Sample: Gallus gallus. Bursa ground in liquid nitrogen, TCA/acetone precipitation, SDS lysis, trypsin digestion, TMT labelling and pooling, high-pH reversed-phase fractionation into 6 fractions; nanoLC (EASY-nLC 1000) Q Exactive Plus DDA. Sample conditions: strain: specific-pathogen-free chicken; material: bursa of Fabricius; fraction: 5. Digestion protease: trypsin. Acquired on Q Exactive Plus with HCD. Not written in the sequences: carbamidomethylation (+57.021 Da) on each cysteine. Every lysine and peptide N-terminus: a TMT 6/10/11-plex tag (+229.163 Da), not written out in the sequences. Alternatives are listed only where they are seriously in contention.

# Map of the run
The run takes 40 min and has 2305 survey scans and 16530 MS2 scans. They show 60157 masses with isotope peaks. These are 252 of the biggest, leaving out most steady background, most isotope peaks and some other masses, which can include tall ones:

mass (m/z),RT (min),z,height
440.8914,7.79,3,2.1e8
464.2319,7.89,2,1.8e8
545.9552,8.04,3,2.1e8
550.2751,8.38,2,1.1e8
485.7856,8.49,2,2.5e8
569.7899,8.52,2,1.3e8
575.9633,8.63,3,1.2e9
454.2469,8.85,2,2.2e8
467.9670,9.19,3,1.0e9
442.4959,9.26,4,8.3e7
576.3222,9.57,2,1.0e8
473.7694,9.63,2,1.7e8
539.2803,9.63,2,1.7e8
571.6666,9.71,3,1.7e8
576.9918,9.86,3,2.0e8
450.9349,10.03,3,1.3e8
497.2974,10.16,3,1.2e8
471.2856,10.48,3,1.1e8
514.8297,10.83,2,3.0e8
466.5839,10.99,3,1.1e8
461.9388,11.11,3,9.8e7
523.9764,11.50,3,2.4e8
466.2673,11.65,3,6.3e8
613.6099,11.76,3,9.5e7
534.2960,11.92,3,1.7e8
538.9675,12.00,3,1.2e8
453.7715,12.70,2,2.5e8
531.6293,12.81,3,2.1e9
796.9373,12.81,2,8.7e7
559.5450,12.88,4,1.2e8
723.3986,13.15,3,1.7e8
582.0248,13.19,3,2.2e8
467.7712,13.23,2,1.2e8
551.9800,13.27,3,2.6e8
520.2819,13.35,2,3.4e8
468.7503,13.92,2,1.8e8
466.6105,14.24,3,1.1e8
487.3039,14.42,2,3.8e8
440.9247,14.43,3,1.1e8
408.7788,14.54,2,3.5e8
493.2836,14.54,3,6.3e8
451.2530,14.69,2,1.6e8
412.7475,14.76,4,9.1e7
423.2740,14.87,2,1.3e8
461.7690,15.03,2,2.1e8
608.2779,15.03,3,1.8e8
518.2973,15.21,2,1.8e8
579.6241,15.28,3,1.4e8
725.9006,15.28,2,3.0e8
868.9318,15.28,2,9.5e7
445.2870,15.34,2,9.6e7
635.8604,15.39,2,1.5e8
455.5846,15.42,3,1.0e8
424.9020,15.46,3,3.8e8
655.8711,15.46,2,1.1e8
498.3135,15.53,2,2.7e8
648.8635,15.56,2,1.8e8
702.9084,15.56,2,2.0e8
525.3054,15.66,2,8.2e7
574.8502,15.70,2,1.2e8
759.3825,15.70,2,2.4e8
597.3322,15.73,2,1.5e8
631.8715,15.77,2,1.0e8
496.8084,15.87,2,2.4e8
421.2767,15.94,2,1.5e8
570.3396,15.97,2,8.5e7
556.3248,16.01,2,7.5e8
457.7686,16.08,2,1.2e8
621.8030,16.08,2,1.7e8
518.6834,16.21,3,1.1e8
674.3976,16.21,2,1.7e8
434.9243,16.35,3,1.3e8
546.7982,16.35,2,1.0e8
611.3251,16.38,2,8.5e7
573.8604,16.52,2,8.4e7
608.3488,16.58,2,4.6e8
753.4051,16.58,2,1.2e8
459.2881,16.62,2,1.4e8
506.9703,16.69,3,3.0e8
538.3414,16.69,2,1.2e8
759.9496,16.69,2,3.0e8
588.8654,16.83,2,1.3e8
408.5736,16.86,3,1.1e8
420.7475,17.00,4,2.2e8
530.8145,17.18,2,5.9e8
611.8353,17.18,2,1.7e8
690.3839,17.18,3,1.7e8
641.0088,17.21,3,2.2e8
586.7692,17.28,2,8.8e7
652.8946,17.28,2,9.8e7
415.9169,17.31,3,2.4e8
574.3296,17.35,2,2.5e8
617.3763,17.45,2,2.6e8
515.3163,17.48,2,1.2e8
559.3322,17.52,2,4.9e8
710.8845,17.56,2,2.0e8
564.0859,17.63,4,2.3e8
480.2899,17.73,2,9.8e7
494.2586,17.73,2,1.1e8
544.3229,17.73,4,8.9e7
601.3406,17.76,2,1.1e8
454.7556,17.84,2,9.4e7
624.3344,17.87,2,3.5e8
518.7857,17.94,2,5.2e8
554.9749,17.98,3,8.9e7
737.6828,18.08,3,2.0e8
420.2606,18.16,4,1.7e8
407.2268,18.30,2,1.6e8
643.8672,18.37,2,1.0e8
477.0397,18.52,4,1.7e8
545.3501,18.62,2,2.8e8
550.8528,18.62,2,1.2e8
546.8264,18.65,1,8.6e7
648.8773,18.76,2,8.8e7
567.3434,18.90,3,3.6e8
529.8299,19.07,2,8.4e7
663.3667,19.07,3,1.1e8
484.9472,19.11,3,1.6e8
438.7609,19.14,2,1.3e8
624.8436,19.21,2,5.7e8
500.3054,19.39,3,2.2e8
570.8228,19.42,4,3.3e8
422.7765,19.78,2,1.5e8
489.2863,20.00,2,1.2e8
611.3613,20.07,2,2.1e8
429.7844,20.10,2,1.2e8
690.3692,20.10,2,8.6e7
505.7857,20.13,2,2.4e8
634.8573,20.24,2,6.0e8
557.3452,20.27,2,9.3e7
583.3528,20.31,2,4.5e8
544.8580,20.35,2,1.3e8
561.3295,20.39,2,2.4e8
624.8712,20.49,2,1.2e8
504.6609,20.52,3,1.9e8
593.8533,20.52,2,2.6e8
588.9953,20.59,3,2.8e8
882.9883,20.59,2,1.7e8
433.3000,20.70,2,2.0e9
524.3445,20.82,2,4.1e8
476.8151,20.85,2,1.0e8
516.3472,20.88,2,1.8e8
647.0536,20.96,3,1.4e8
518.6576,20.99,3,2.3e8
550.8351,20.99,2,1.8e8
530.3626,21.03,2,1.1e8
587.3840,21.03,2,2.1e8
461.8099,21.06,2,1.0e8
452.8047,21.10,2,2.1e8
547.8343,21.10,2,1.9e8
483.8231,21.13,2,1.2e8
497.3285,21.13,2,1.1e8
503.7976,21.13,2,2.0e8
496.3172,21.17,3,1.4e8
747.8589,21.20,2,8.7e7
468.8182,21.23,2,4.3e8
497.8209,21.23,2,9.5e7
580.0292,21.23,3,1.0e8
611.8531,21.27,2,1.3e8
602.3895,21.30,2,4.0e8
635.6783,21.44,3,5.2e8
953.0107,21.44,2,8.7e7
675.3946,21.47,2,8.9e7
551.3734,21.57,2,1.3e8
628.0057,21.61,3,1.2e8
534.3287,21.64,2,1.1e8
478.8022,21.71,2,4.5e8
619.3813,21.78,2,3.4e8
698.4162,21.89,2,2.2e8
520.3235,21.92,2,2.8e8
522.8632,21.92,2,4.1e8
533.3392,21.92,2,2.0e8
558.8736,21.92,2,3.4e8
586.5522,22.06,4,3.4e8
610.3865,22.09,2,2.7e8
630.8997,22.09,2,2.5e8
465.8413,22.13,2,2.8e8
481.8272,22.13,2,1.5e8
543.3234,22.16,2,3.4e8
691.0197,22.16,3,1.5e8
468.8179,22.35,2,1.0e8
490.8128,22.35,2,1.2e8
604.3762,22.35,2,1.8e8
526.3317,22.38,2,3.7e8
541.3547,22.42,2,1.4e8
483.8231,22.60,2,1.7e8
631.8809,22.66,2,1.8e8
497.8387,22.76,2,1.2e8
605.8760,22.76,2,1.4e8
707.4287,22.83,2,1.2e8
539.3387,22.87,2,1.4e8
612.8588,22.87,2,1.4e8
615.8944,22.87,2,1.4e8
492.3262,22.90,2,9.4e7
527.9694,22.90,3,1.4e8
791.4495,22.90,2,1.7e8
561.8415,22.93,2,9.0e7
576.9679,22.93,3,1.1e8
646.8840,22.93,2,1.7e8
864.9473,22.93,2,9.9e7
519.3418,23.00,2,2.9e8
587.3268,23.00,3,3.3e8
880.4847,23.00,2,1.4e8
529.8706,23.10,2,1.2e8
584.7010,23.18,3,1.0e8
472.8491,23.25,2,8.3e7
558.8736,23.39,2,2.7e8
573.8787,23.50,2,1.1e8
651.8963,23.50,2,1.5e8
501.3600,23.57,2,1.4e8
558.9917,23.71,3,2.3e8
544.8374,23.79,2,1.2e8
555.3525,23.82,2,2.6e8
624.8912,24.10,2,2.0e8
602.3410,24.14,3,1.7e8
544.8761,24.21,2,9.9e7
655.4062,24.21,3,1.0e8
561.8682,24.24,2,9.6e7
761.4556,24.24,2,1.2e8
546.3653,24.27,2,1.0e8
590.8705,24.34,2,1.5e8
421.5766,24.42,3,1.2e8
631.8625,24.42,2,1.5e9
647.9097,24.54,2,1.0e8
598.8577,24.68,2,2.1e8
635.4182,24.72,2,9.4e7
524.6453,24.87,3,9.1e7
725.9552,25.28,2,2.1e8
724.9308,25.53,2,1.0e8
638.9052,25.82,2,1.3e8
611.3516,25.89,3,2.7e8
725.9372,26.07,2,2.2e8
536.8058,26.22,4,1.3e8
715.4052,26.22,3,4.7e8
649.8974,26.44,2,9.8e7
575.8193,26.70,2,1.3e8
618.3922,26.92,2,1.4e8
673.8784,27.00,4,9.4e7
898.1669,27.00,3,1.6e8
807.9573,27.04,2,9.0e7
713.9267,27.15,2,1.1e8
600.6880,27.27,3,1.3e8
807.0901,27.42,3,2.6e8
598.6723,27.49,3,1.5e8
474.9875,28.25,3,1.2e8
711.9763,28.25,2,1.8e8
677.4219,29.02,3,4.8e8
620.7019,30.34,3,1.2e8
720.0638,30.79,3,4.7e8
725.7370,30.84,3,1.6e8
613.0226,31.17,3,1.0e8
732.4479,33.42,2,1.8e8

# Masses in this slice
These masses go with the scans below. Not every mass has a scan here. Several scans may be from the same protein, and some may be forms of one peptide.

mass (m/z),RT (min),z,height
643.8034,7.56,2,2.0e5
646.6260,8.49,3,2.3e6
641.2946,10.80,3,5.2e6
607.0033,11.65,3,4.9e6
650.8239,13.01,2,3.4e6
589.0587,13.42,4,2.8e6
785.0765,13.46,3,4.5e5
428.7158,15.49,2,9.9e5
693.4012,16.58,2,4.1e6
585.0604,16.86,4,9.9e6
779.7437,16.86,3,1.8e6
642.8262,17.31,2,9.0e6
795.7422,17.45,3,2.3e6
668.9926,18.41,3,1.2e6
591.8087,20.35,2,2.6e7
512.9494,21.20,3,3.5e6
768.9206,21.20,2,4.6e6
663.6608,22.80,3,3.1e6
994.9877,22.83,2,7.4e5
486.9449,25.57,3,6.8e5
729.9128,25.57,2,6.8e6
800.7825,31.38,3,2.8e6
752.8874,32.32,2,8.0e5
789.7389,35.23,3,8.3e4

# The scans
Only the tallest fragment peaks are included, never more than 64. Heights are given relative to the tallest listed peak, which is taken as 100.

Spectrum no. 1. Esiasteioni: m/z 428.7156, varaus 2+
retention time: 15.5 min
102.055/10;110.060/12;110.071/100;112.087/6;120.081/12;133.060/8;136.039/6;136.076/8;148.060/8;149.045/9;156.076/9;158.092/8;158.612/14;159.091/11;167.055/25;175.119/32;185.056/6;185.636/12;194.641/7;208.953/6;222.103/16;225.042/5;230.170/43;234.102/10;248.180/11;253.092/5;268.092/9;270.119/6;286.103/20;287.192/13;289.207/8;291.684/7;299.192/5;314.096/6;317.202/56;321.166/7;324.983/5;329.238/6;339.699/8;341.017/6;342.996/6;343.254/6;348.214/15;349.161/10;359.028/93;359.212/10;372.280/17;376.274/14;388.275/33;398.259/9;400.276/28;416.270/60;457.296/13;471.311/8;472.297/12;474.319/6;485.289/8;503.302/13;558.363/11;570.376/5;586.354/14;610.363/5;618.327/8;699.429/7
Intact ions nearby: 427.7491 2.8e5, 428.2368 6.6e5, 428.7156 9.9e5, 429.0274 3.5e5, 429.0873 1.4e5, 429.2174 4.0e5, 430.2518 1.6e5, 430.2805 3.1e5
Top candidate: unknown

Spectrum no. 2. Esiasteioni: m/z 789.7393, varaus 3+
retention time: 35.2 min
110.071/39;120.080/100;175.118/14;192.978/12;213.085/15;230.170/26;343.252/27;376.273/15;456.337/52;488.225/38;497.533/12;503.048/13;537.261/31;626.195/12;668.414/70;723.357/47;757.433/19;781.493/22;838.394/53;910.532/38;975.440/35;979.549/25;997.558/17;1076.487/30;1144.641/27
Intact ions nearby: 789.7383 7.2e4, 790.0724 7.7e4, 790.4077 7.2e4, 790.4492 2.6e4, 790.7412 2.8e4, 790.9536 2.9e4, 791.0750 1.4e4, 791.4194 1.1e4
Top candidate: LLPDLESFFTHDSVSTSSR
Certainty: confident
Matched peaks: 110.07 = immonium H | 120.08 = immonium F | 175.12 = y1 | 213.09 = PD internal | 230.17 = whole tag | 343.25 = b1 | 456.34 = b2 | 488.23 = y9^2 | 537.26 = y5 | 668.41 = b4 | 723.36 = y7 | 781.49 = b5 | 838.39 = y8 | 910.53 = b6 | 975.44 = y9 | 979.55 = b7-H2O | 997.56 = b7 | 1076.49 = y10 | 1144.64 = b8

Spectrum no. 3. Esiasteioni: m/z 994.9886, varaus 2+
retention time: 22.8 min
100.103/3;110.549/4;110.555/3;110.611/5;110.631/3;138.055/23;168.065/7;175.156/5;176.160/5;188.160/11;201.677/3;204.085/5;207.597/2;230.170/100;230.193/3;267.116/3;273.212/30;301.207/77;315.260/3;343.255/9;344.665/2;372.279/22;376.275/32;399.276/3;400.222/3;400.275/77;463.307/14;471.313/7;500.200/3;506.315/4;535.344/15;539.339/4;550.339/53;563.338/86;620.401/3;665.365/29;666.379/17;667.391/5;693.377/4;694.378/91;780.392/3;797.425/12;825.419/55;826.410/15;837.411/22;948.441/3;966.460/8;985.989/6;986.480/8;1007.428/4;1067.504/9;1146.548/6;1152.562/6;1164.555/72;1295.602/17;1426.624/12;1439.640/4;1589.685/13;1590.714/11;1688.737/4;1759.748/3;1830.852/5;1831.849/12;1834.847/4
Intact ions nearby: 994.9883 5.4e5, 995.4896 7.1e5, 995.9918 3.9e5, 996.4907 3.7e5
Top candidate: AVYMMPTEGDDSSK
Certainty: confident
Matched peaks: 230.17 = whole tag | 273.21 = a1 | 301.21 = b1 | 372.28 = a2 | 376.28 = y1 | 400.28 = b2 | 463.31 = y2 | 500.20 = PTEGD internal | 535.34 = a3 | 550.34 = y3 | 563.34 = b3 | 665.37 = y4 | 666.38 = a4 | 694.38 = b4 | 780.39 = y5 | 797.43 = a5 | 825.42 = b5 | 837.41 = y6 | 948.44 = y7-H2O | 966.46 = y7 | 985.99 = prec-H2O^2 | 986.48 = prec-NH3^2 | 1067.50 = y8 | 1146.55 = y9-H2O | 1152.56 = b8 | 1164.56 = y9 | 1295.60 = y10 | 1426.62 = y11 | 1439.64 = b11

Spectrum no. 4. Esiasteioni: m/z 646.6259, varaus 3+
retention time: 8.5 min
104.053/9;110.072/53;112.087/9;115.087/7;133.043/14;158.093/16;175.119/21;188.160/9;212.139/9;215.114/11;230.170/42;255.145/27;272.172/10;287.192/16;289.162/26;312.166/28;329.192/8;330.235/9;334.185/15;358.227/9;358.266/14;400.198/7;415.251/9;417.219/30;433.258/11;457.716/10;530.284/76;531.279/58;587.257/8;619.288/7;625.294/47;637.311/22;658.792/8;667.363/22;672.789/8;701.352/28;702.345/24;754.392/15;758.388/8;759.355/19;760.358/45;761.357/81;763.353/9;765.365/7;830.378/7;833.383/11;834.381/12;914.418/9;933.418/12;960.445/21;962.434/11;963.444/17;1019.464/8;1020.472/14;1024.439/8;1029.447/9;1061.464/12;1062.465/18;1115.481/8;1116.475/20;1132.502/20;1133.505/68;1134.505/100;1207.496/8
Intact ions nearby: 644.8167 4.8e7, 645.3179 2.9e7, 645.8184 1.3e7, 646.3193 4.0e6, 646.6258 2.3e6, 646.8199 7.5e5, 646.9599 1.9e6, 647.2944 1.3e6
Top candidate: M[+15.9949]VSSDGSDCSHLQGGR
Certainty: confident
Matched peaks: 104.05 = immonium M | 110.07 = immonium H | 112.09 = immonium R-NH3 | 133.04 = immonium C(cam) | 158.09 = y1-NH3 | 175.12 = y1 | 215.11 = y2-NH3 | 230.17 = whole tag | 289.16 = y3 | 334.19 = y6^2 | 400.20 = y4-NH3 | 417.22 = y4 | 457.72 = y8^2 | 587.26 = y11^2 | 625.29 = prec-CH4SO^3 | 667.36 = y6 | 754.39 = y7 | 758.39 = b6-CH4SO | 765.37 = b5 | 914.42 = y8 | 960.45 = b8-CH4SO | 1024.44 = b8 | 1029.45 = y9 | 1116.48 = y10

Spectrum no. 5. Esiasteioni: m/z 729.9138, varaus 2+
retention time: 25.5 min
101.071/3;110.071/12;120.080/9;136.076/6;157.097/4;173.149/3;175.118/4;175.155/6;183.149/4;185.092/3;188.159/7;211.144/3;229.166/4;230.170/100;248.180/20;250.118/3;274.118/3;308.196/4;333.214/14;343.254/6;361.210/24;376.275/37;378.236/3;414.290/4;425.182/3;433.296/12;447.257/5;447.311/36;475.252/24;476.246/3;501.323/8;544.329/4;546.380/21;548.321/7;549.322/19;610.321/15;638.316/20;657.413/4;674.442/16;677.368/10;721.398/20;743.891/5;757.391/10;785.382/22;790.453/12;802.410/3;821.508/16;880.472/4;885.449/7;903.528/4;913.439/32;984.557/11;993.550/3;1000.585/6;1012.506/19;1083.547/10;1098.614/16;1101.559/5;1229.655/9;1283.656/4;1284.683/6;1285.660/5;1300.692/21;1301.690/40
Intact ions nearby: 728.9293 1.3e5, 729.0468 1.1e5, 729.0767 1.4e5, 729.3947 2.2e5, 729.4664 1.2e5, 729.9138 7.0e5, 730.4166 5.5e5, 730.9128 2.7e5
Top candidate: MNYFQVAK
Certainty: confident
Matched peaks: 101.07 = immonium Q | 120.08 = immonium F | 136.08 = immonium Y | 230.17 = whole tag | 333.21 = a1 | 361.21 = b1 | 376.28 = y1 | 425.18 = NYF internal | 447.26 = a2 | 447.31 = y2 | 475.25 = b2 | 546.38 = y3 | 610.32 = a3 | 638.32 = b3 | 657.41 = y4-NH3 | 674.44 = y4 | 721.40 = prec-NH3^2 | 757.39 = a4 | 785.38 = b4 | 821.51 = y5 | 885.45 = a5 | 913.44 = b5 | 1012.51 = b6 | 1083.55 = b7 | 1098.61 = y7

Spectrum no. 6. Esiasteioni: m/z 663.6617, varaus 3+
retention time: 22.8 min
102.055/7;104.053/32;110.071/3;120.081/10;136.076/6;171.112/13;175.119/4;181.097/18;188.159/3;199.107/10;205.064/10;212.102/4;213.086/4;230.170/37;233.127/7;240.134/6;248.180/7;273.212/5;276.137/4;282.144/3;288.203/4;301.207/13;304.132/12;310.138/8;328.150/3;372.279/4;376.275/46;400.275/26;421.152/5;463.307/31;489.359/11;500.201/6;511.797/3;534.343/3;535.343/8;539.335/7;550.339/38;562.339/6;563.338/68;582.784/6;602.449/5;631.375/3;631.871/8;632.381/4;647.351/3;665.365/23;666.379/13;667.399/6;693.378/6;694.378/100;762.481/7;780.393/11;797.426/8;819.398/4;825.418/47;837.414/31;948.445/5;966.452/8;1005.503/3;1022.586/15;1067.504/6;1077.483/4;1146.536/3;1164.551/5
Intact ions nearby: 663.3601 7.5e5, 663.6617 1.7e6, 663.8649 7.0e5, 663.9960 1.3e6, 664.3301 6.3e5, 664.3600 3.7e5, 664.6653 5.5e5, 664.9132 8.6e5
Same neutral mass as scan 3, in a different charge state and at about the same time. The peaks in common include scan 3's y2, y3, y4, y5, y6, y7, y8 and y9.
Top candidate: AVYMMPTEGDDSSK
Certainty: confident
Matched peaks: 102.06 = immonium E | 104.05 = immonium M | 136.08 = immonium Y | 171.11 = PT-CO internal | 181.10 = PT-H2O internal | 199.11 = PT internal | 230.17 = whole tag | 273.21 = a1 | 301.21 = b1 | 310.14 = PTE-H2O internal | 328.15 = PTE internal | 372.28 = a2 | 376.28 = y1 | 400.28 = b2 | 463.31 = y2 | 500.20 = PTEGD internal | 535.34 = a3 | 550.34 = y3 | 563.34 = b3 | 582.78 = y9^2 | 647.35 = y4-H2O | 665.37 = y4 | 666.38 = a4 | 694.38 = b4 | 780.39 = y5 | 797.43 = a5 | 819.40 = y6-H2O | 825.42 = b5 | 837.41 = y6 | 948.45 = y7-H2O | 966.45 = y7 | 1005.50 = b7-H2O | 1067.50 = y8 | 1146.54 = y9-H2O | 1164.55 = y9

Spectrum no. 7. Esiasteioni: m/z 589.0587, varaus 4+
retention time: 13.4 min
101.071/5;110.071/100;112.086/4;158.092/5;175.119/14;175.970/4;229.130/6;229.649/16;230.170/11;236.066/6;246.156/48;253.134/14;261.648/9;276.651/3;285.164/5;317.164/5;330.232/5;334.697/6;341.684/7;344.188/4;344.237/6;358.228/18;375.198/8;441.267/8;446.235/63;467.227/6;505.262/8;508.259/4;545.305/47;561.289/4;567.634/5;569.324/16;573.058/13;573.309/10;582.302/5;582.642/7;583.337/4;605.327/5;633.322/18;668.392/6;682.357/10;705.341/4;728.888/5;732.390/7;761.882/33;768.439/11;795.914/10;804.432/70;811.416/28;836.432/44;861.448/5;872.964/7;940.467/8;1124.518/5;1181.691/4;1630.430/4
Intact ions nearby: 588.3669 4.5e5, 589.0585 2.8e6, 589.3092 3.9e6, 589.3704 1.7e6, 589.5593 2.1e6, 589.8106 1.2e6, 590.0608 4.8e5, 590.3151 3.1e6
Top candidate: QM[+15.9949]QVVLERPETDHVAEAR
Certainty: confident
Matched peaks: 101.07 = immonium Q | 110.07 = immonium H | 112.09 = immonium R-NH3 | 158.09 = y1-NH3 | 175.12 = y1 | 229.13 = y2-NH3 | 230.17 = whole tag | 246.16 = y2 | 330.23 = a1 | 341.68 = y6^2 | 358.23 = b1 | 375.20 = y3 | 441.27 = b2-CH4SO | 446.24 = y4 | 505.26 = b2 | 508.26 = y13^3 | 545.31 = y5 | 569.32 = b3-CH4SO | 573.06 = prec-CH4SO^4 | 573.31 = prec-CH4SO^4 13C | 605.33 = a3 | 633.32 = b3 | 668.39 = b4-CH4SO | 682.36 = y6 | 705.34 = y12^2 | 732.39 = b4 | 761.88 = y13^2 | 811.42 = y14^2 | 836.43 = b12^2

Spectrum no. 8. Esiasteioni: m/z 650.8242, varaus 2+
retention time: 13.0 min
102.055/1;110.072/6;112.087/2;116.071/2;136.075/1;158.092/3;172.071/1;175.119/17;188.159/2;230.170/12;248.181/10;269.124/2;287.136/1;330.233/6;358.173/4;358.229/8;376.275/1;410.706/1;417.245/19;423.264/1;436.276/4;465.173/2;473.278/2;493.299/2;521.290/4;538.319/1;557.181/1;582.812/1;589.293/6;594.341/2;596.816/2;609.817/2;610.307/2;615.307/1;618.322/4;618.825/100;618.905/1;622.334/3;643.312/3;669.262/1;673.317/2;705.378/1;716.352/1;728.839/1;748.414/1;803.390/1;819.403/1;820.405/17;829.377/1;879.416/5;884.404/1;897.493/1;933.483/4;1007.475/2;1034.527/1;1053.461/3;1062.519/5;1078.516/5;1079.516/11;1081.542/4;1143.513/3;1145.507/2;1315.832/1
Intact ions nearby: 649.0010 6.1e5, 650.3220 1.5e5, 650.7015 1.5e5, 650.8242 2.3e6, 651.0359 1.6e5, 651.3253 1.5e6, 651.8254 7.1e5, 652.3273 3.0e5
Top candidate: QYTM[+15.9949]DLER
Certainty: confident
Matched peaks: 102.06 = immonium E | 112.09 = immonium R-NH3 | 136.08 = immonium Y | 158.09 = y1-NH3 | 175.12 = y1 | 230.17 = whole tag | 287.14 = y2-NH3 | 330.23 = a1 | 358.23 = b1 | 417.25 = y3 | 493.30 = a2 | 521.29 = b2 | 594.34 = a3 | 615.31 = y5-CH4SO | 618.83 = prec-CH4SO^2 | 622.33 = b3 | 705.38 = b4-CH4SO | 716.35 = y6-CH4SO | 820.41 = b5-CH4SO | 879.42 = y7-CH4SO | 884.40 = b5 | 933.48 = b6-CH4SO

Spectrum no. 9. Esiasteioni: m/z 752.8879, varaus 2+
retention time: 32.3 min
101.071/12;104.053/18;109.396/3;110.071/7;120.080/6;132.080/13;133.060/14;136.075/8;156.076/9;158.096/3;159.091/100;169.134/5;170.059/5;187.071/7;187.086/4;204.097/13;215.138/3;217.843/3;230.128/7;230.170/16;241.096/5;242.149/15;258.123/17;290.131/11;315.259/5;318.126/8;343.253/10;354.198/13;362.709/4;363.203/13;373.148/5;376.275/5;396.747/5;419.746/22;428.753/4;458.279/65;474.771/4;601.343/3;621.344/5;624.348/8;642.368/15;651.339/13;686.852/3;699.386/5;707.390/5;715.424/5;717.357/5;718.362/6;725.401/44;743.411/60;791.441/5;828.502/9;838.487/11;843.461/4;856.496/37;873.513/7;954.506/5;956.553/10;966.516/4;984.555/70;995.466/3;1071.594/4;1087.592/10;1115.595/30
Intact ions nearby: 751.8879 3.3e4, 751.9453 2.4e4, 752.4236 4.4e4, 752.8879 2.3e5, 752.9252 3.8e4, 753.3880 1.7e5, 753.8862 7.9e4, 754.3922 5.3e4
Top candidate: IDPSTLQMWAN
Certainty: confident
Matched peaks: 101.07 = immonium Q | 104.05 = immonium M | 133.06 = y1 | 159.09 = immonium W | 187.07 = y2-NH3 | 204.10 = y2 | 215.14 = TL internal | 230.13 = WA-CO internal | 230.17 = whole tag | 242.15 = LQ internal | 258.12 = WA internal | 290.13 = MW-CO internal | 315.26 = a1 | 318.13 = MW internal | 343.25 = b1 | 373.15 = y3-NH3 | 458.28 = b2 | 624.35 = b4-H2O | 642.37 = b4 | 725.40 = b5-H2O | 743.41 = b5 | 828.50 = a6 | 838.49 = b6-H2O | 856.50 = b6 | 956.55 = a7 | 984.56 = b7 | 1087.59 = a8 | 1115.60 = b8

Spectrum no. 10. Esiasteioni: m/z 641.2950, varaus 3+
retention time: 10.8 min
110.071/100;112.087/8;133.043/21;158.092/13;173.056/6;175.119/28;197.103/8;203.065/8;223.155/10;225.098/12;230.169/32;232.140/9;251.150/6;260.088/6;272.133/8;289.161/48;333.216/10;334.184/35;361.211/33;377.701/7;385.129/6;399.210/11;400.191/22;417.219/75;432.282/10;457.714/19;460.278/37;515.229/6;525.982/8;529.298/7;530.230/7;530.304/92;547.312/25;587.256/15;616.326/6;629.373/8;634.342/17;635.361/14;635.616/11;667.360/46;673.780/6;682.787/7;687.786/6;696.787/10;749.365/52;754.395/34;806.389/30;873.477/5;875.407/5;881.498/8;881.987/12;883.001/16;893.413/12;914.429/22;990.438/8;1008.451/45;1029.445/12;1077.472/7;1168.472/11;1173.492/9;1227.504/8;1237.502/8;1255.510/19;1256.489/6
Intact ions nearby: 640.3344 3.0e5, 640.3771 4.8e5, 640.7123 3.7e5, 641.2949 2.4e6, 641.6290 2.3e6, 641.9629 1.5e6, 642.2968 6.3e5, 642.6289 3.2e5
Relative to scan 4, this peptide measures about 15.99 Da lighter. The peaks in common include scan 4's y4, y6, y6^2, y7, y8, y8^2, y9 and y11^2. Shifted by that mass: scan 4's b5 to 749.37, b8 to 1008.45.
Top candidate: MVSSDGSDCSHLQGGR
Certainty: confident
Matched peaks: 110.07 = immonium H | 112.09 = immonium R-NH3 | 133.04 = immonium C(cam) | 158.09 = y1-NH3 | 173.06 = DG internal | 175.12 = y1 | 197.10 = SH-CO internal | 203.07 = SD internal | 223.16 = HL-CO internal | 225.10 = SH internal | 230.17 = whole tag | 232.14 = y2 | 251.15 = HL internal | 260.09 = SDG internal | 272.13 = y3-NH3 | 289.16 = y3 | 333.22 = a1 | 334.18 = y6^2 | 361.21 = b1 | 377.70 = y7^2 | 385.13 = CSH internal | 399.21 = y4-H2O | 400.19 = y4-NH3 | 417.22 = y4 | 432.28 = a2 | 457.71 = y8^2 | 460.28 = b2 | 515.23 = y9^2 | 529.30 = b3-H2O | 530.30 = y5 | 547.31 = b3 | 587.26 = y11^2 | 616.33 = b4-H2O | 634.34 = b4 | 635.62 = prec-NH3^3 | 667.36 = y6 | 687.79 = b11-H2O^2 | 696.79 = b11^2 | 749.37 = b5 | 754.40 = y7 | 806.39 = b6 | 875.41 = b7-H2O | 893.41 = b7 | 914.43 = y8 | 990.44 = b8-H2O | 1008.45 = b8 | 1029.45 = y9 | 1168.47 = b9 | 1173.49 = y11 | 1237.50 = b10-H2O | 1255.51 = b10

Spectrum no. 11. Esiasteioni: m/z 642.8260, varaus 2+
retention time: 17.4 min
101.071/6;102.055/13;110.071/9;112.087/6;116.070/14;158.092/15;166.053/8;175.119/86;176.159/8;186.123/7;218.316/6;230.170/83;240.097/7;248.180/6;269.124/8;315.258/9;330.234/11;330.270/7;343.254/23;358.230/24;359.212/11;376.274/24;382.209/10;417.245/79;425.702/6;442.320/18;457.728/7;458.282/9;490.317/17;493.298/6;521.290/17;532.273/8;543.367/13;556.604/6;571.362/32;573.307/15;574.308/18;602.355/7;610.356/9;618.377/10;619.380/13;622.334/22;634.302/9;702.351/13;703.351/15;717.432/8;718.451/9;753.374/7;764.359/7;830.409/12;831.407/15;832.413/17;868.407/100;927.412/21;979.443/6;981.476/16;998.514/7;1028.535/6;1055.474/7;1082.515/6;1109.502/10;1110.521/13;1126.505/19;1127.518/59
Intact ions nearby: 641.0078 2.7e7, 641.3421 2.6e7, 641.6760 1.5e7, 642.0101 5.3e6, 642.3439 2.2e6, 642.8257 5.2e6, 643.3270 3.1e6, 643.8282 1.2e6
Against scan 8, this peptide measures about 16.00 Da lighter. The peaks in common include that scan's b1, b2, b3, y1 and y3. Shifted by that mass: that scan's b5 to 868.41.
Top candidate: QYTMDLER
Certainty: confident
Matched peaks: 101.07 = immonium Q | 102.06 = immonium E | 112.09 = immonium R-NH3 | 158.09 = y1-NH3 | 175.12 = y1 | 230.17 = whole tag | 330.23 = a1 | 358.23 = b1 | 417.25 = y3 | 493.30 = a2 | 521.29 = b2 | 532.27 = y4 | 622.33 = b3 | 634.30 = prec-NH3^2 | 753.37 = b4 | 764.36 = y6 | 868.41 = b5 | 927.41 = y7 | 981.48 = b6 | 1110.52 = b7

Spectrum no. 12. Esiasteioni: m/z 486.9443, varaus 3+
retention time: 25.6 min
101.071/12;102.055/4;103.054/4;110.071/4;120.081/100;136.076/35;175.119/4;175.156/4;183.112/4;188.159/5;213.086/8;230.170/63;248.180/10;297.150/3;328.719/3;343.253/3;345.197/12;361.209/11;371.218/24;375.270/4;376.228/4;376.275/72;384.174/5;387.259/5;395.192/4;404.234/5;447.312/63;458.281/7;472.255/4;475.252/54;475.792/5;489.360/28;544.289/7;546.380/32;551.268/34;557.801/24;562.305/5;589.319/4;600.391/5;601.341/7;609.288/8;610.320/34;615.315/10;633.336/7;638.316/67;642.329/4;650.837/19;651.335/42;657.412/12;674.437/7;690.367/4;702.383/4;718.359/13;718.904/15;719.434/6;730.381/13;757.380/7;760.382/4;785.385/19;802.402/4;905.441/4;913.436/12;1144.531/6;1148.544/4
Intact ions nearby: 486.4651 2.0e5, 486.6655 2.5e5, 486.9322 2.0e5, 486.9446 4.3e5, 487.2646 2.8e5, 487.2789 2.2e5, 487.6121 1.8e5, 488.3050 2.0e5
Same neutral mass as scan 5, in a different charge state and at about the same time. Recurring here: that scan's b2, b3, b4, b5, y1, y2, y3 and y4.
Top candidate: MNYFQVAK
Certainty: confident
Matched peaks: 101.07 = immonium Q | 120.08 = immonium F | 136.08 = immonium Y | 230.17 = whole tag | 361.21 = b1 | 376.28 = y1 | 447.31 = y2 | 475.25 = b2 | 546.38 = y3 | 610.32 = a3 | 638.32 = b3 | 657.41 = y4-NH3 | 674.44 = y4 | 785.39 = b4 | 913.44 = b5

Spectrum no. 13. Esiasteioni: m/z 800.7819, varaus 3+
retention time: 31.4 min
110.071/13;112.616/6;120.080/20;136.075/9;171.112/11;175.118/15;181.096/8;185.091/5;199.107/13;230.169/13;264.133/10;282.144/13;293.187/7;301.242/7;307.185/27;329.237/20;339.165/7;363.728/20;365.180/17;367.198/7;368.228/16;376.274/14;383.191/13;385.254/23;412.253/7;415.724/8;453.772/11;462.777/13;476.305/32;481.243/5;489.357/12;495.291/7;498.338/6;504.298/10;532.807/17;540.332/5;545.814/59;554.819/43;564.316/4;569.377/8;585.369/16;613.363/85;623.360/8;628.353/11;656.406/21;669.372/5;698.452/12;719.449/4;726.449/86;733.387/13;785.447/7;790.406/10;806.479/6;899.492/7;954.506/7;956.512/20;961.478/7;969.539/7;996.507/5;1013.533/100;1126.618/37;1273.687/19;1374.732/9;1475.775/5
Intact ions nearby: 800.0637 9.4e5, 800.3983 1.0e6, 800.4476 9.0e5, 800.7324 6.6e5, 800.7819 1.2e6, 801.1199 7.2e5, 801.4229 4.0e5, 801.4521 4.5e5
Top candidate: VFHLPTTTFIGGNESALPLR selected as M+1
Certainty: confident
Matched peaks: 110.07 = immonium H | 120.08 = immonium F | 171.11 = IG internal | 175.12 = y1 | 181.10 = PT-H2O internal | 199.11 = PT internal | 230.17 = whole tag | 301.24 = a1 | 307.19 = b3^2 | 329.24 = b1 | 363.73 = b4^2 | 368.23 = y3-NH3 | 385.25 = y3 | 412.25 = b5^2 | 453.77 = b6-H2O^2 | 462.78 = b6^2 | 476.31 = b2 | 498.34 = y4 | 504.30 = b7-H2O^2 | 554.82 = b8-H2O^2 | 569.38 = y5 | 585.37 = a3 | 613.36 = b3 | 628.35 = b9-H2O^2 | 656.41 = y6 | 698.45 = a4 | 726.45 = b4 | 785.45 = y7 | 899.49 = y8 | 956.51 = y9 | 996.51 = y10-NH3 | 1013.53 = y10 | 1126.62 = y11 | 1273.69 = y12 | 1374.73 = y13 | 1475.78 = y14

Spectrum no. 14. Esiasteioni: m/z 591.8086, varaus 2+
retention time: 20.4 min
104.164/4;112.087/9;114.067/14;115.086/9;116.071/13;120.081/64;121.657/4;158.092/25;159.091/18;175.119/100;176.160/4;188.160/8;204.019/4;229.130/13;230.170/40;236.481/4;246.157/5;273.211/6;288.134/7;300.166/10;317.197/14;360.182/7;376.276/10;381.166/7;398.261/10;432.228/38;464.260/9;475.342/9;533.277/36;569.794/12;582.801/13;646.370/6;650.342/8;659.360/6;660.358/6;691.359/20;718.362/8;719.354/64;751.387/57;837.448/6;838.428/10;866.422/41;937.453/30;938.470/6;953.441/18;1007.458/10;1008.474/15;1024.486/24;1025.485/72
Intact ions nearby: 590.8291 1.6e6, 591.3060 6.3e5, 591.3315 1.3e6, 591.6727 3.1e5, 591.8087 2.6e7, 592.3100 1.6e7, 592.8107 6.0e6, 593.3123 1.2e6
Top candidate: SDTWFAAR
Certainty: confident
Matched peaks: 112.09 = immonium R-NH3 | 120.08 = immonium F | 158.09 = y1-NH3 | 159.09 = immonium W | 175.12 = y1 | 229.13 = y2-NH3 | 230.17 = whole tag | 246.16 = y2 | 288.13 = TW internal | 300.17 = y3-NH3 | 317.20 = b1 | 432.23 = b2 | 464.26 = y4 | 533.28 = b3 | 582.80 = prec-H2O^2 | 650.34 = y5 | 691.36 = a4 | 719.35 = b4 | 751.39 = y6 | 838.43 = a5 | 866.42 = b5 | 937.45 = b6

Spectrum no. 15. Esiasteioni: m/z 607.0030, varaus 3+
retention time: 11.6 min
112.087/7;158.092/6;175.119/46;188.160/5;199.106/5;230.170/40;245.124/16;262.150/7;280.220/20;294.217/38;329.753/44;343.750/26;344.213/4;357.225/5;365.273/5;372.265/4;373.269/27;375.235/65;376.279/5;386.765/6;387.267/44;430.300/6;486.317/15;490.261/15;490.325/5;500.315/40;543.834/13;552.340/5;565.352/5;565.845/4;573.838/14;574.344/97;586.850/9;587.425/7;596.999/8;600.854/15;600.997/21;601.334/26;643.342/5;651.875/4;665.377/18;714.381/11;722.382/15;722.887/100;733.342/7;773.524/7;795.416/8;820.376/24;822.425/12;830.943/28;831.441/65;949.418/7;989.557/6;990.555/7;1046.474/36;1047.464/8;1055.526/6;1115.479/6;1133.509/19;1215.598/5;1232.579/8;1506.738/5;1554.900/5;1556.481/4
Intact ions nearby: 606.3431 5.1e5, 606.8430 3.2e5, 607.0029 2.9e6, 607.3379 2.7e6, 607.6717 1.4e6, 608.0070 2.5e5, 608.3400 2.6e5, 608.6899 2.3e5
Top candidate: KVSPESNEDISR
Certainty: confident
Matched peaks: 112.09 = immonium R-NH3 | 158.09 = y1-NH3 | 175.12 = y1 | 230.17 = whole tag | 245.12 = y2-NH3 | 262.15 = y2 | 294.22 = b1^2 | 343.75 = b2^2 | 357.23 = y3-H2O | 375.24 = y3 | 387.27 = b3^2 | 490.26 = y4 | 500.32 = b5^2 | 543.83 = b6^2 | 587.43 = b1 | 600.85 = b7^2 | 601.00 = prec-H2O^3 | 601.33 = prec-NH3^3 | 665.38 = b8^2 | 714.38 = b9-NH3^2 | 722.89 = b9^2 | 733.34 = y6 | 773.52 = b3 | 820.38 = y7 | 949.42 = y8 | 1046.47 = y9 | 1115.48 = y10-H2O | 1133.51 = y10 | 1232.58 = y11

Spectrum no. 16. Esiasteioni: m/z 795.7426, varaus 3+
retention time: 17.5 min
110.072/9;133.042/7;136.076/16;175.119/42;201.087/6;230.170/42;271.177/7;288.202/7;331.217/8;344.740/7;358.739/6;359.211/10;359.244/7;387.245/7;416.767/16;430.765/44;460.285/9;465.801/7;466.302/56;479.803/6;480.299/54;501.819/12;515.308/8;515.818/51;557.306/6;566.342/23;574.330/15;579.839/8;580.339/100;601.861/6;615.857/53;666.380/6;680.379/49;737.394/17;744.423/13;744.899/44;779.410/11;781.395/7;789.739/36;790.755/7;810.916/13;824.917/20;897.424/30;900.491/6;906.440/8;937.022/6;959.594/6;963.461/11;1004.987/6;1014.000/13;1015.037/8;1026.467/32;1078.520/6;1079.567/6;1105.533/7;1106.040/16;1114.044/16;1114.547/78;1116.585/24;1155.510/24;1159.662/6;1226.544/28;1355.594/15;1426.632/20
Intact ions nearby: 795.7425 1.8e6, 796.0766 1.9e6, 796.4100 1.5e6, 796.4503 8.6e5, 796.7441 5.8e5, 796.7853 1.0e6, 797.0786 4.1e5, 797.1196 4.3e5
Top candidate: EKGSVAEAEECYNTALR
Certainty: confident
Matched peaks: 133.04 = immonium C(cam) | 136.08 = immonium Y | 175.12 = y1 | 201.09 = AE internal | 230.17 = whole tag | 271.18 = y2-NH3 | 288.20 = y2 | 331.22 = a1 | 358.74 = b2^2 | 359.21 = b1 | 359.24 = y3 | 387.25 = b3^2 | 430.77 = b4^2 | 460.29 = y4 | 480.30 = b5^2 | 515.82 = b6^2 | 557.31 = y5-NH3 | 574.33 = y5 | 580.34 = b7^2 | 615.86 = b8^2 | 680.38 = b9^2 | 737.39 = y6 | 744.90 = b10^2 | 789.74 = prec-H2O^3 | 824.92 = b11^2 | 897.42 = y7 | 906.44 = b12^2 | 959.59 = b5 | 963.46 = b13^2 | 1004.99 = b14-H2O^2 | 1014.00 = b14^2 | 1026.47 = y8 | 1106.04 = b16^2 | 1155.51 = y9 | 1159.66 = b7 | 1226.54 = y10 | 1355.59 = y11 | 1426.63 = y12

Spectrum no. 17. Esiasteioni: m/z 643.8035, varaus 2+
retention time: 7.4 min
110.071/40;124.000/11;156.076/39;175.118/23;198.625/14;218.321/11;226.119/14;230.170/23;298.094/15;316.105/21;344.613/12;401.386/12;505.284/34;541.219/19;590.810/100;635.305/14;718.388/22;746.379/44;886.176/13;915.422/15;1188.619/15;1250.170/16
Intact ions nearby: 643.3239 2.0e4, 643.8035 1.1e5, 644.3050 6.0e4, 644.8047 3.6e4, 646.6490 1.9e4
Top candidate: STSPGSPQCH
Certainty: probable
Matched peaks: 110.07 = immonium H | 156.08 = y1 | 230.17 = whole tag | 298.09 = y2-H2O | 316.11 = y2 | 505.28 = b3 | 541.22 = y4 | 718.39 = a6 | 746.38 = b6

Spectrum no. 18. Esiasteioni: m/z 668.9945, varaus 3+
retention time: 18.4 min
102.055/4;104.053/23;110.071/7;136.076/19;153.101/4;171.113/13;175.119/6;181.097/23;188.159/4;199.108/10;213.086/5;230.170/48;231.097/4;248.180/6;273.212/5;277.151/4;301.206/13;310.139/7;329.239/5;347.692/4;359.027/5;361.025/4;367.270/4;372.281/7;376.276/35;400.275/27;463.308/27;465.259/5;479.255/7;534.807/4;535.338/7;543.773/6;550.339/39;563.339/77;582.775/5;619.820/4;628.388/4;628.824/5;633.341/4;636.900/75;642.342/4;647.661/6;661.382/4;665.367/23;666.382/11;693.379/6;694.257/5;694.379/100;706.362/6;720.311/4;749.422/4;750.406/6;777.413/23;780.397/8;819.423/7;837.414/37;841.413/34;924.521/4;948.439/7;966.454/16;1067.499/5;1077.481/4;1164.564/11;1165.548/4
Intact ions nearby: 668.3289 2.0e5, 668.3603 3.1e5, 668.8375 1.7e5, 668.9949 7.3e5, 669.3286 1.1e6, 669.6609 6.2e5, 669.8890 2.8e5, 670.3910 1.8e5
Compared with scan 6, the neutral mass is about 16.00 Da heavier. Shared peaks include scan 6's y3, y4, y5, y6, y7, y8, y9 and y9^2. Moved by the same mass: that scan's b5 to 841.41.
Top candidate: AVYMM[+15.9949]PTEGDDSSK
Certainty: confident
Matched peaks: 102.06 = immonium E | 104.05 = immonium M | 136.08 = immonium Y | 171.11 = PT-CO internal | 181.10 = PT-H2O internal | 199.11 = PT internal | 213.09 = TE-H2O internal | 230.17 = whole tag | 231.10 = TE internal | 273.21 = a1 | 301.21 = b1 | 372.28 = a2 | 376.28 = y1 | 400.28 = b2 | 463.31 = y2 | 535.34 = a3 | 550.34 = y3 | 563.34 = b3 | 582.78 = y9^2 | 647.66 = prec-CH4SO^3 | 665.37 = y4 | 666.38 = a4 | 694.38 = b4 | 777.41 = b5-CH4SO | 780.40 = y5 | 837.41 = y6 | 841.41 = b5 | 948.44 = y7-H2O | 966.45 = y7 | 1067.50 = y8 | 1164.56 = y9

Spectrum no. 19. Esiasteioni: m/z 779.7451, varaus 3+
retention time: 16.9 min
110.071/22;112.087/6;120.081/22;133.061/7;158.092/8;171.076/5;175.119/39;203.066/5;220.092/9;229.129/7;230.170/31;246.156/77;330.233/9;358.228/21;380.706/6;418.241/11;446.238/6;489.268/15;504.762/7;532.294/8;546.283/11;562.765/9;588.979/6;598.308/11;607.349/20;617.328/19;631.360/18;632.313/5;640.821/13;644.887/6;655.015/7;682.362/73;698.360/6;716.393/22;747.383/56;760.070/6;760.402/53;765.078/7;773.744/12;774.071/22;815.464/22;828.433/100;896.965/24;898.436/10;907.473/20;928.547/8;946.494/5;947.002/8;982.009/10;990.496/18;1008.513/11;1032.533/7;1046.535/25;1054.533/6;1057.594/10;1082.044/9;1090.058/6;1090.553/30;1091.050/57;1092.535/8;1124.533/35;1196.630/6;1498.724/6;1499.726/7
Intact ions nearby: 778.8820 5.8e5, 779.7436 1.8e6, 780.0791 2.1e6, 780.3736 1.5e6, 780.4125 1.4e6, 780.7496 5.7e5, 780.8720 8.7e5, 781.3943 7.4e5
Compared with scan 7, the neutral mass is about 15.99 Da lighter. The peaks in common include scan 7's b1, y1, y2, y4 and y6. Moved by the same mass, divided by the ion's charge: scan 7's b2 to 489.27, b3 to 617.33, b4 to 716.39, b12^2 to 828.43.
Top candidate: QMQVVLERPETDHVAEAR
Certainty: confident
Matched peaks: 110.07 = immonium H | 112.09 = immonium R-NH3 | 158.09 = y1-NH3 | 175.12 = y1 | 229.13 = y2-NH3 | 230.17 = whole tag | 246.16 = y2 | 330.23 = a1 | 358.23 = b1 | 446.24 = y4 | 489.27 = b2 | 562.77 = y10^2 | 607.35 = b8^2 | 617.33 = b3 | 632.31 = y11-NH3^2 | 640.82 = y11^2 | 682.36 = y6 | 716.39 = b4 | 773.74 = prec-H2O^3 | 774.07 = prec-NH3^3 | 815.46 = b5 | 828.43 = b12^2 | 896.97 = b13^2 | 898.44 = y8 | 928.55 = b6 | 946.49 = b14^2 | 947.00 = b14^2 13C | 982.01 = b15^2 | 990.50 = y17^2 | 1046.54 = b16^2 | 1057.59 = b7 | 1082.04 = b17^2 | 1124.53 = y10

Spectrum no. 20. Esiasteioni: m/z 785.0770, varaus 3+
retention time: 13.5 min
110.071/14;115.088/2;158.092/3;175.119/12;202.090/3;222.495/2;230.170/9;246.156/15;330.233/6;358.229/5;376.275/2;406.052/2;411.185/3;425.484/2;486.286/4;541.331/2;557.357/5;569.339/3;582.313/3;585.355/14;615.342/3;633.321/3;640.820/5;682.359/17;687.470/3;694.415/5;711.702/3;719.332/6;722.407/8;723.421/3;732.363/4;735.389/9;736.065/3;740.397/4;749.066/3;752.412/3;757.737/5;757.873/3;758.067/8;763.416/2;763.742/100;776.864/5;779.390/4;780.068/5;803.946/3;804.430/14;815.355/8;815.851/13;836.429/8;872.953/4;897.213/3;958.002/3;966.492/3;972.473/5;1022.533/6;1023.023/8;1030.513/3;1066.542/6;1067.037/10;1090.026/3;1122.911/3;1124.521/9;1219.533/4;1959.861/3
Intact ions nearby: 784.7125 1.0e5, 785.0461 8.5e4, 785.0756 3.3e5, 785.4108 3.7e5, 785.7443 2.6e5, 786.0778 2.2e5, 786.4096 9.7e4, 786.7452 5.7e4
Same neutral mass as scan 7, at another charge and at about the same time. The peaks in common include scan 7's b1, b3, b12^2, y1, y2 and y6.
Top candidate: QM[+15.9949]QVVLERPETDHVAEAR
Certainty: probable
Matched peaks: 110.07 = immonium H | 158.09 = y1-NH3 | 175.12 = y1 | 230.17 = whole tag | 246.16 = y2 | 330.23 = a1 | 358.23 = b1 | 615.34 = b8^2 | 633.32 = b3 | 640.82 = y11^2 | 682.36 = y6 | 763.74 = prec-CH4SO^3 | 779.39 = prec-NH3^3 | 836.43 = b12^2 | 1124.52 = y10

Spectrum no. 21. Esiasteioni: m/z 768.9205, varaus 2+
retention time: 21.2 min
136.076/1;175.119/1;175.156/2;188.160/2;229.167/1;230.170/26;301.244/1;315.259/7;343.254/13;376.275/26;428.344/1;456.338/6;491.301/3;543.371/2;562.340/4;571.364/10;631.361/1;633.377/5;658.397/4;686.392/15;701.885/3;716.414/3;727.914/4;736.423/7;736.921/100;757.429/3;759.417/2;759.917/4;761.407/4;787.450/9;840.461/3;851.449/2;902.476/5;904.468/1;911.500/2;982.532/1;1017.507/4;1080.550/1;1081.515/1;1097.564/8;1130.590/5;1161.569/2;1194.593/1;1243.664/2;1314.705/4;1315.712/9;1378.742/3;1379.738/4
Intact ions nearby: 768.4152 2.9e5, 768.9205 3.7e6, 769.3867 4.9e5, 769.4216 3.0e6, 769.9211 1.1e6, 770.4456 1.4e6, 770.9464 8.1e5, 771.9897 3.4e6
Top candidate: LLDDAM[+15.9949]AADK
Certainty: confident
Matched peaks: 230.17 = whole tag | 315.26 = a1 | 343.25 = b1 | 376.28 = y1 | 428.34 = a2 | 456.34 = b2 | 491.30 = y2 | 543.37 = a3 | 562.34 = y3 | 571.36 = b3 | 633.38 = y4 | 658.40 = a4 | 686.39 = b4 | 716.41 = y5-CH4SO | 736.92 = prec-CH4SO^2 | 757.43 = b5 | 759.92 = prec-H2O^2 | 787.45 = y6-CH4SO | 840.46 = b6-CH4SO | 851.45 = y6 | 902.48 = y7-CH4SO | 904.47 = b6 | 911.50 = b7-CH4SO | 1017.51 = y8-CH4SO | 1097.56 = b9-CH4SO | 1130.59 = y9-CH4SO | 1161.57 = b9 | 1194.59 = y9

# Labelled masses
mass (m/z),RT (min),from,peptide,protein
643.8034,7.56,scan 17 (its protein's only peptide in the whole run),STSPGSPQCH,DHRS12 (rests on one peptide)
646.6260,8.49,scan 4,M[+15.9949]VSSDGSDCSHLQGGR,FGA
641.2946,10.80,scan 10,MVSSDGSDCSHLQGGR,FGA
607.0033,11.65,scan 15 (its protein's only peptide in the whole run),KVSPESNEDISR,GLS2 (rests on one peptide)
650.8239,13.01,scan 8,QYTM[+15.9949]DLER,OGT
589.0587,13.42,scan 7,QM[+15.9949]QVVLERPETDHVAEAR,FGA
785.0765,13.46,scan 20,QM[+15.9949]QVVLERPETDHVAEAR,FGA
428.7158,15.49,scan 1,unknown,-
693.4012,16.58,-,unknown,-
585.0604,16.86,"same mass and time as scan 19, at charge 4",QMQVVLERPETDHVAEAR,FGA
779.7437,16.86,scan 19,QMQVVLERPETDHVAEAR,FGA
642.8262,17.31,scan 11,QYTMDLER,OGT
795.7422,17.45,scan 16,EKGSVAEAEECYNTALR,OGT
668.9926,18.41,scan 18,AVYMM[+15.9949]PTEGDDSSK,USP7
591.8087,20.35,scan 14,SDTWFAAR,GLOD4
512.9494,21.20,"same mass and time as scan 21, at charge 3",LLDDAM[+15.9949]AADK,GLOD4
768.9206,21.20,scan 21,LLDDAM[+15.9949]AADK,GLOD4
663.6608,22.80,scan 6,AVYMMPTEGDDSSK,USP7
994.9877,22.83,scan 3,AVYMMPTEGDDSSK,USP7
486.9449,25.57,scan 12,MNYFQVAK,USP7
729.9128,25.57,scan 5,MNYFQVAK,USP7
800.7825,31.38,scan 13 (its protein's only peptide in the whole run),VFHLPTTTFIGGNESALPLR selected as M+1,OGDH (rests on one peptide)
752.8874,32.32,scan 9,IDPSTLQMWAN,OGT
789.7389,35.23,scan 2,LLPDLESFFTHDSVSTSSR,FGA

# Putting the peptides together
- Scans 2, 4, 7, 10, 19 and 20: 3 peptides of Fibrinogen alpha chain (FGA, P14448). These scans cover residues 257-274, 333-348 and 367-385 of its 741 residues.
- Scans 3, 5, 6, 12 and 18: 2 peptides of Ubiquitin carboxyl-terminal hydrolase 7 (USP7, Q6U7I1). These scans cover residues 241-254 and 817-824 of its 1101 residues.
- Scans 8, 9, 11 and 16: 3 peptides of UDP-N-acetylglucosamine--peptide N-acetylglucosaminyltransferase 110 kDa subunit (OGT, A0A8V0YYY4). These scans cover residues 305-321, 852-862 and 1010-1017 of its 1045 residues.
- Scans 14 and 21: 2 peptides of Glyoxalase domain-containing protein 4 (GLOD4, A0A8V1AKQ0). These scans cover residues 286-303 of its 310 residues.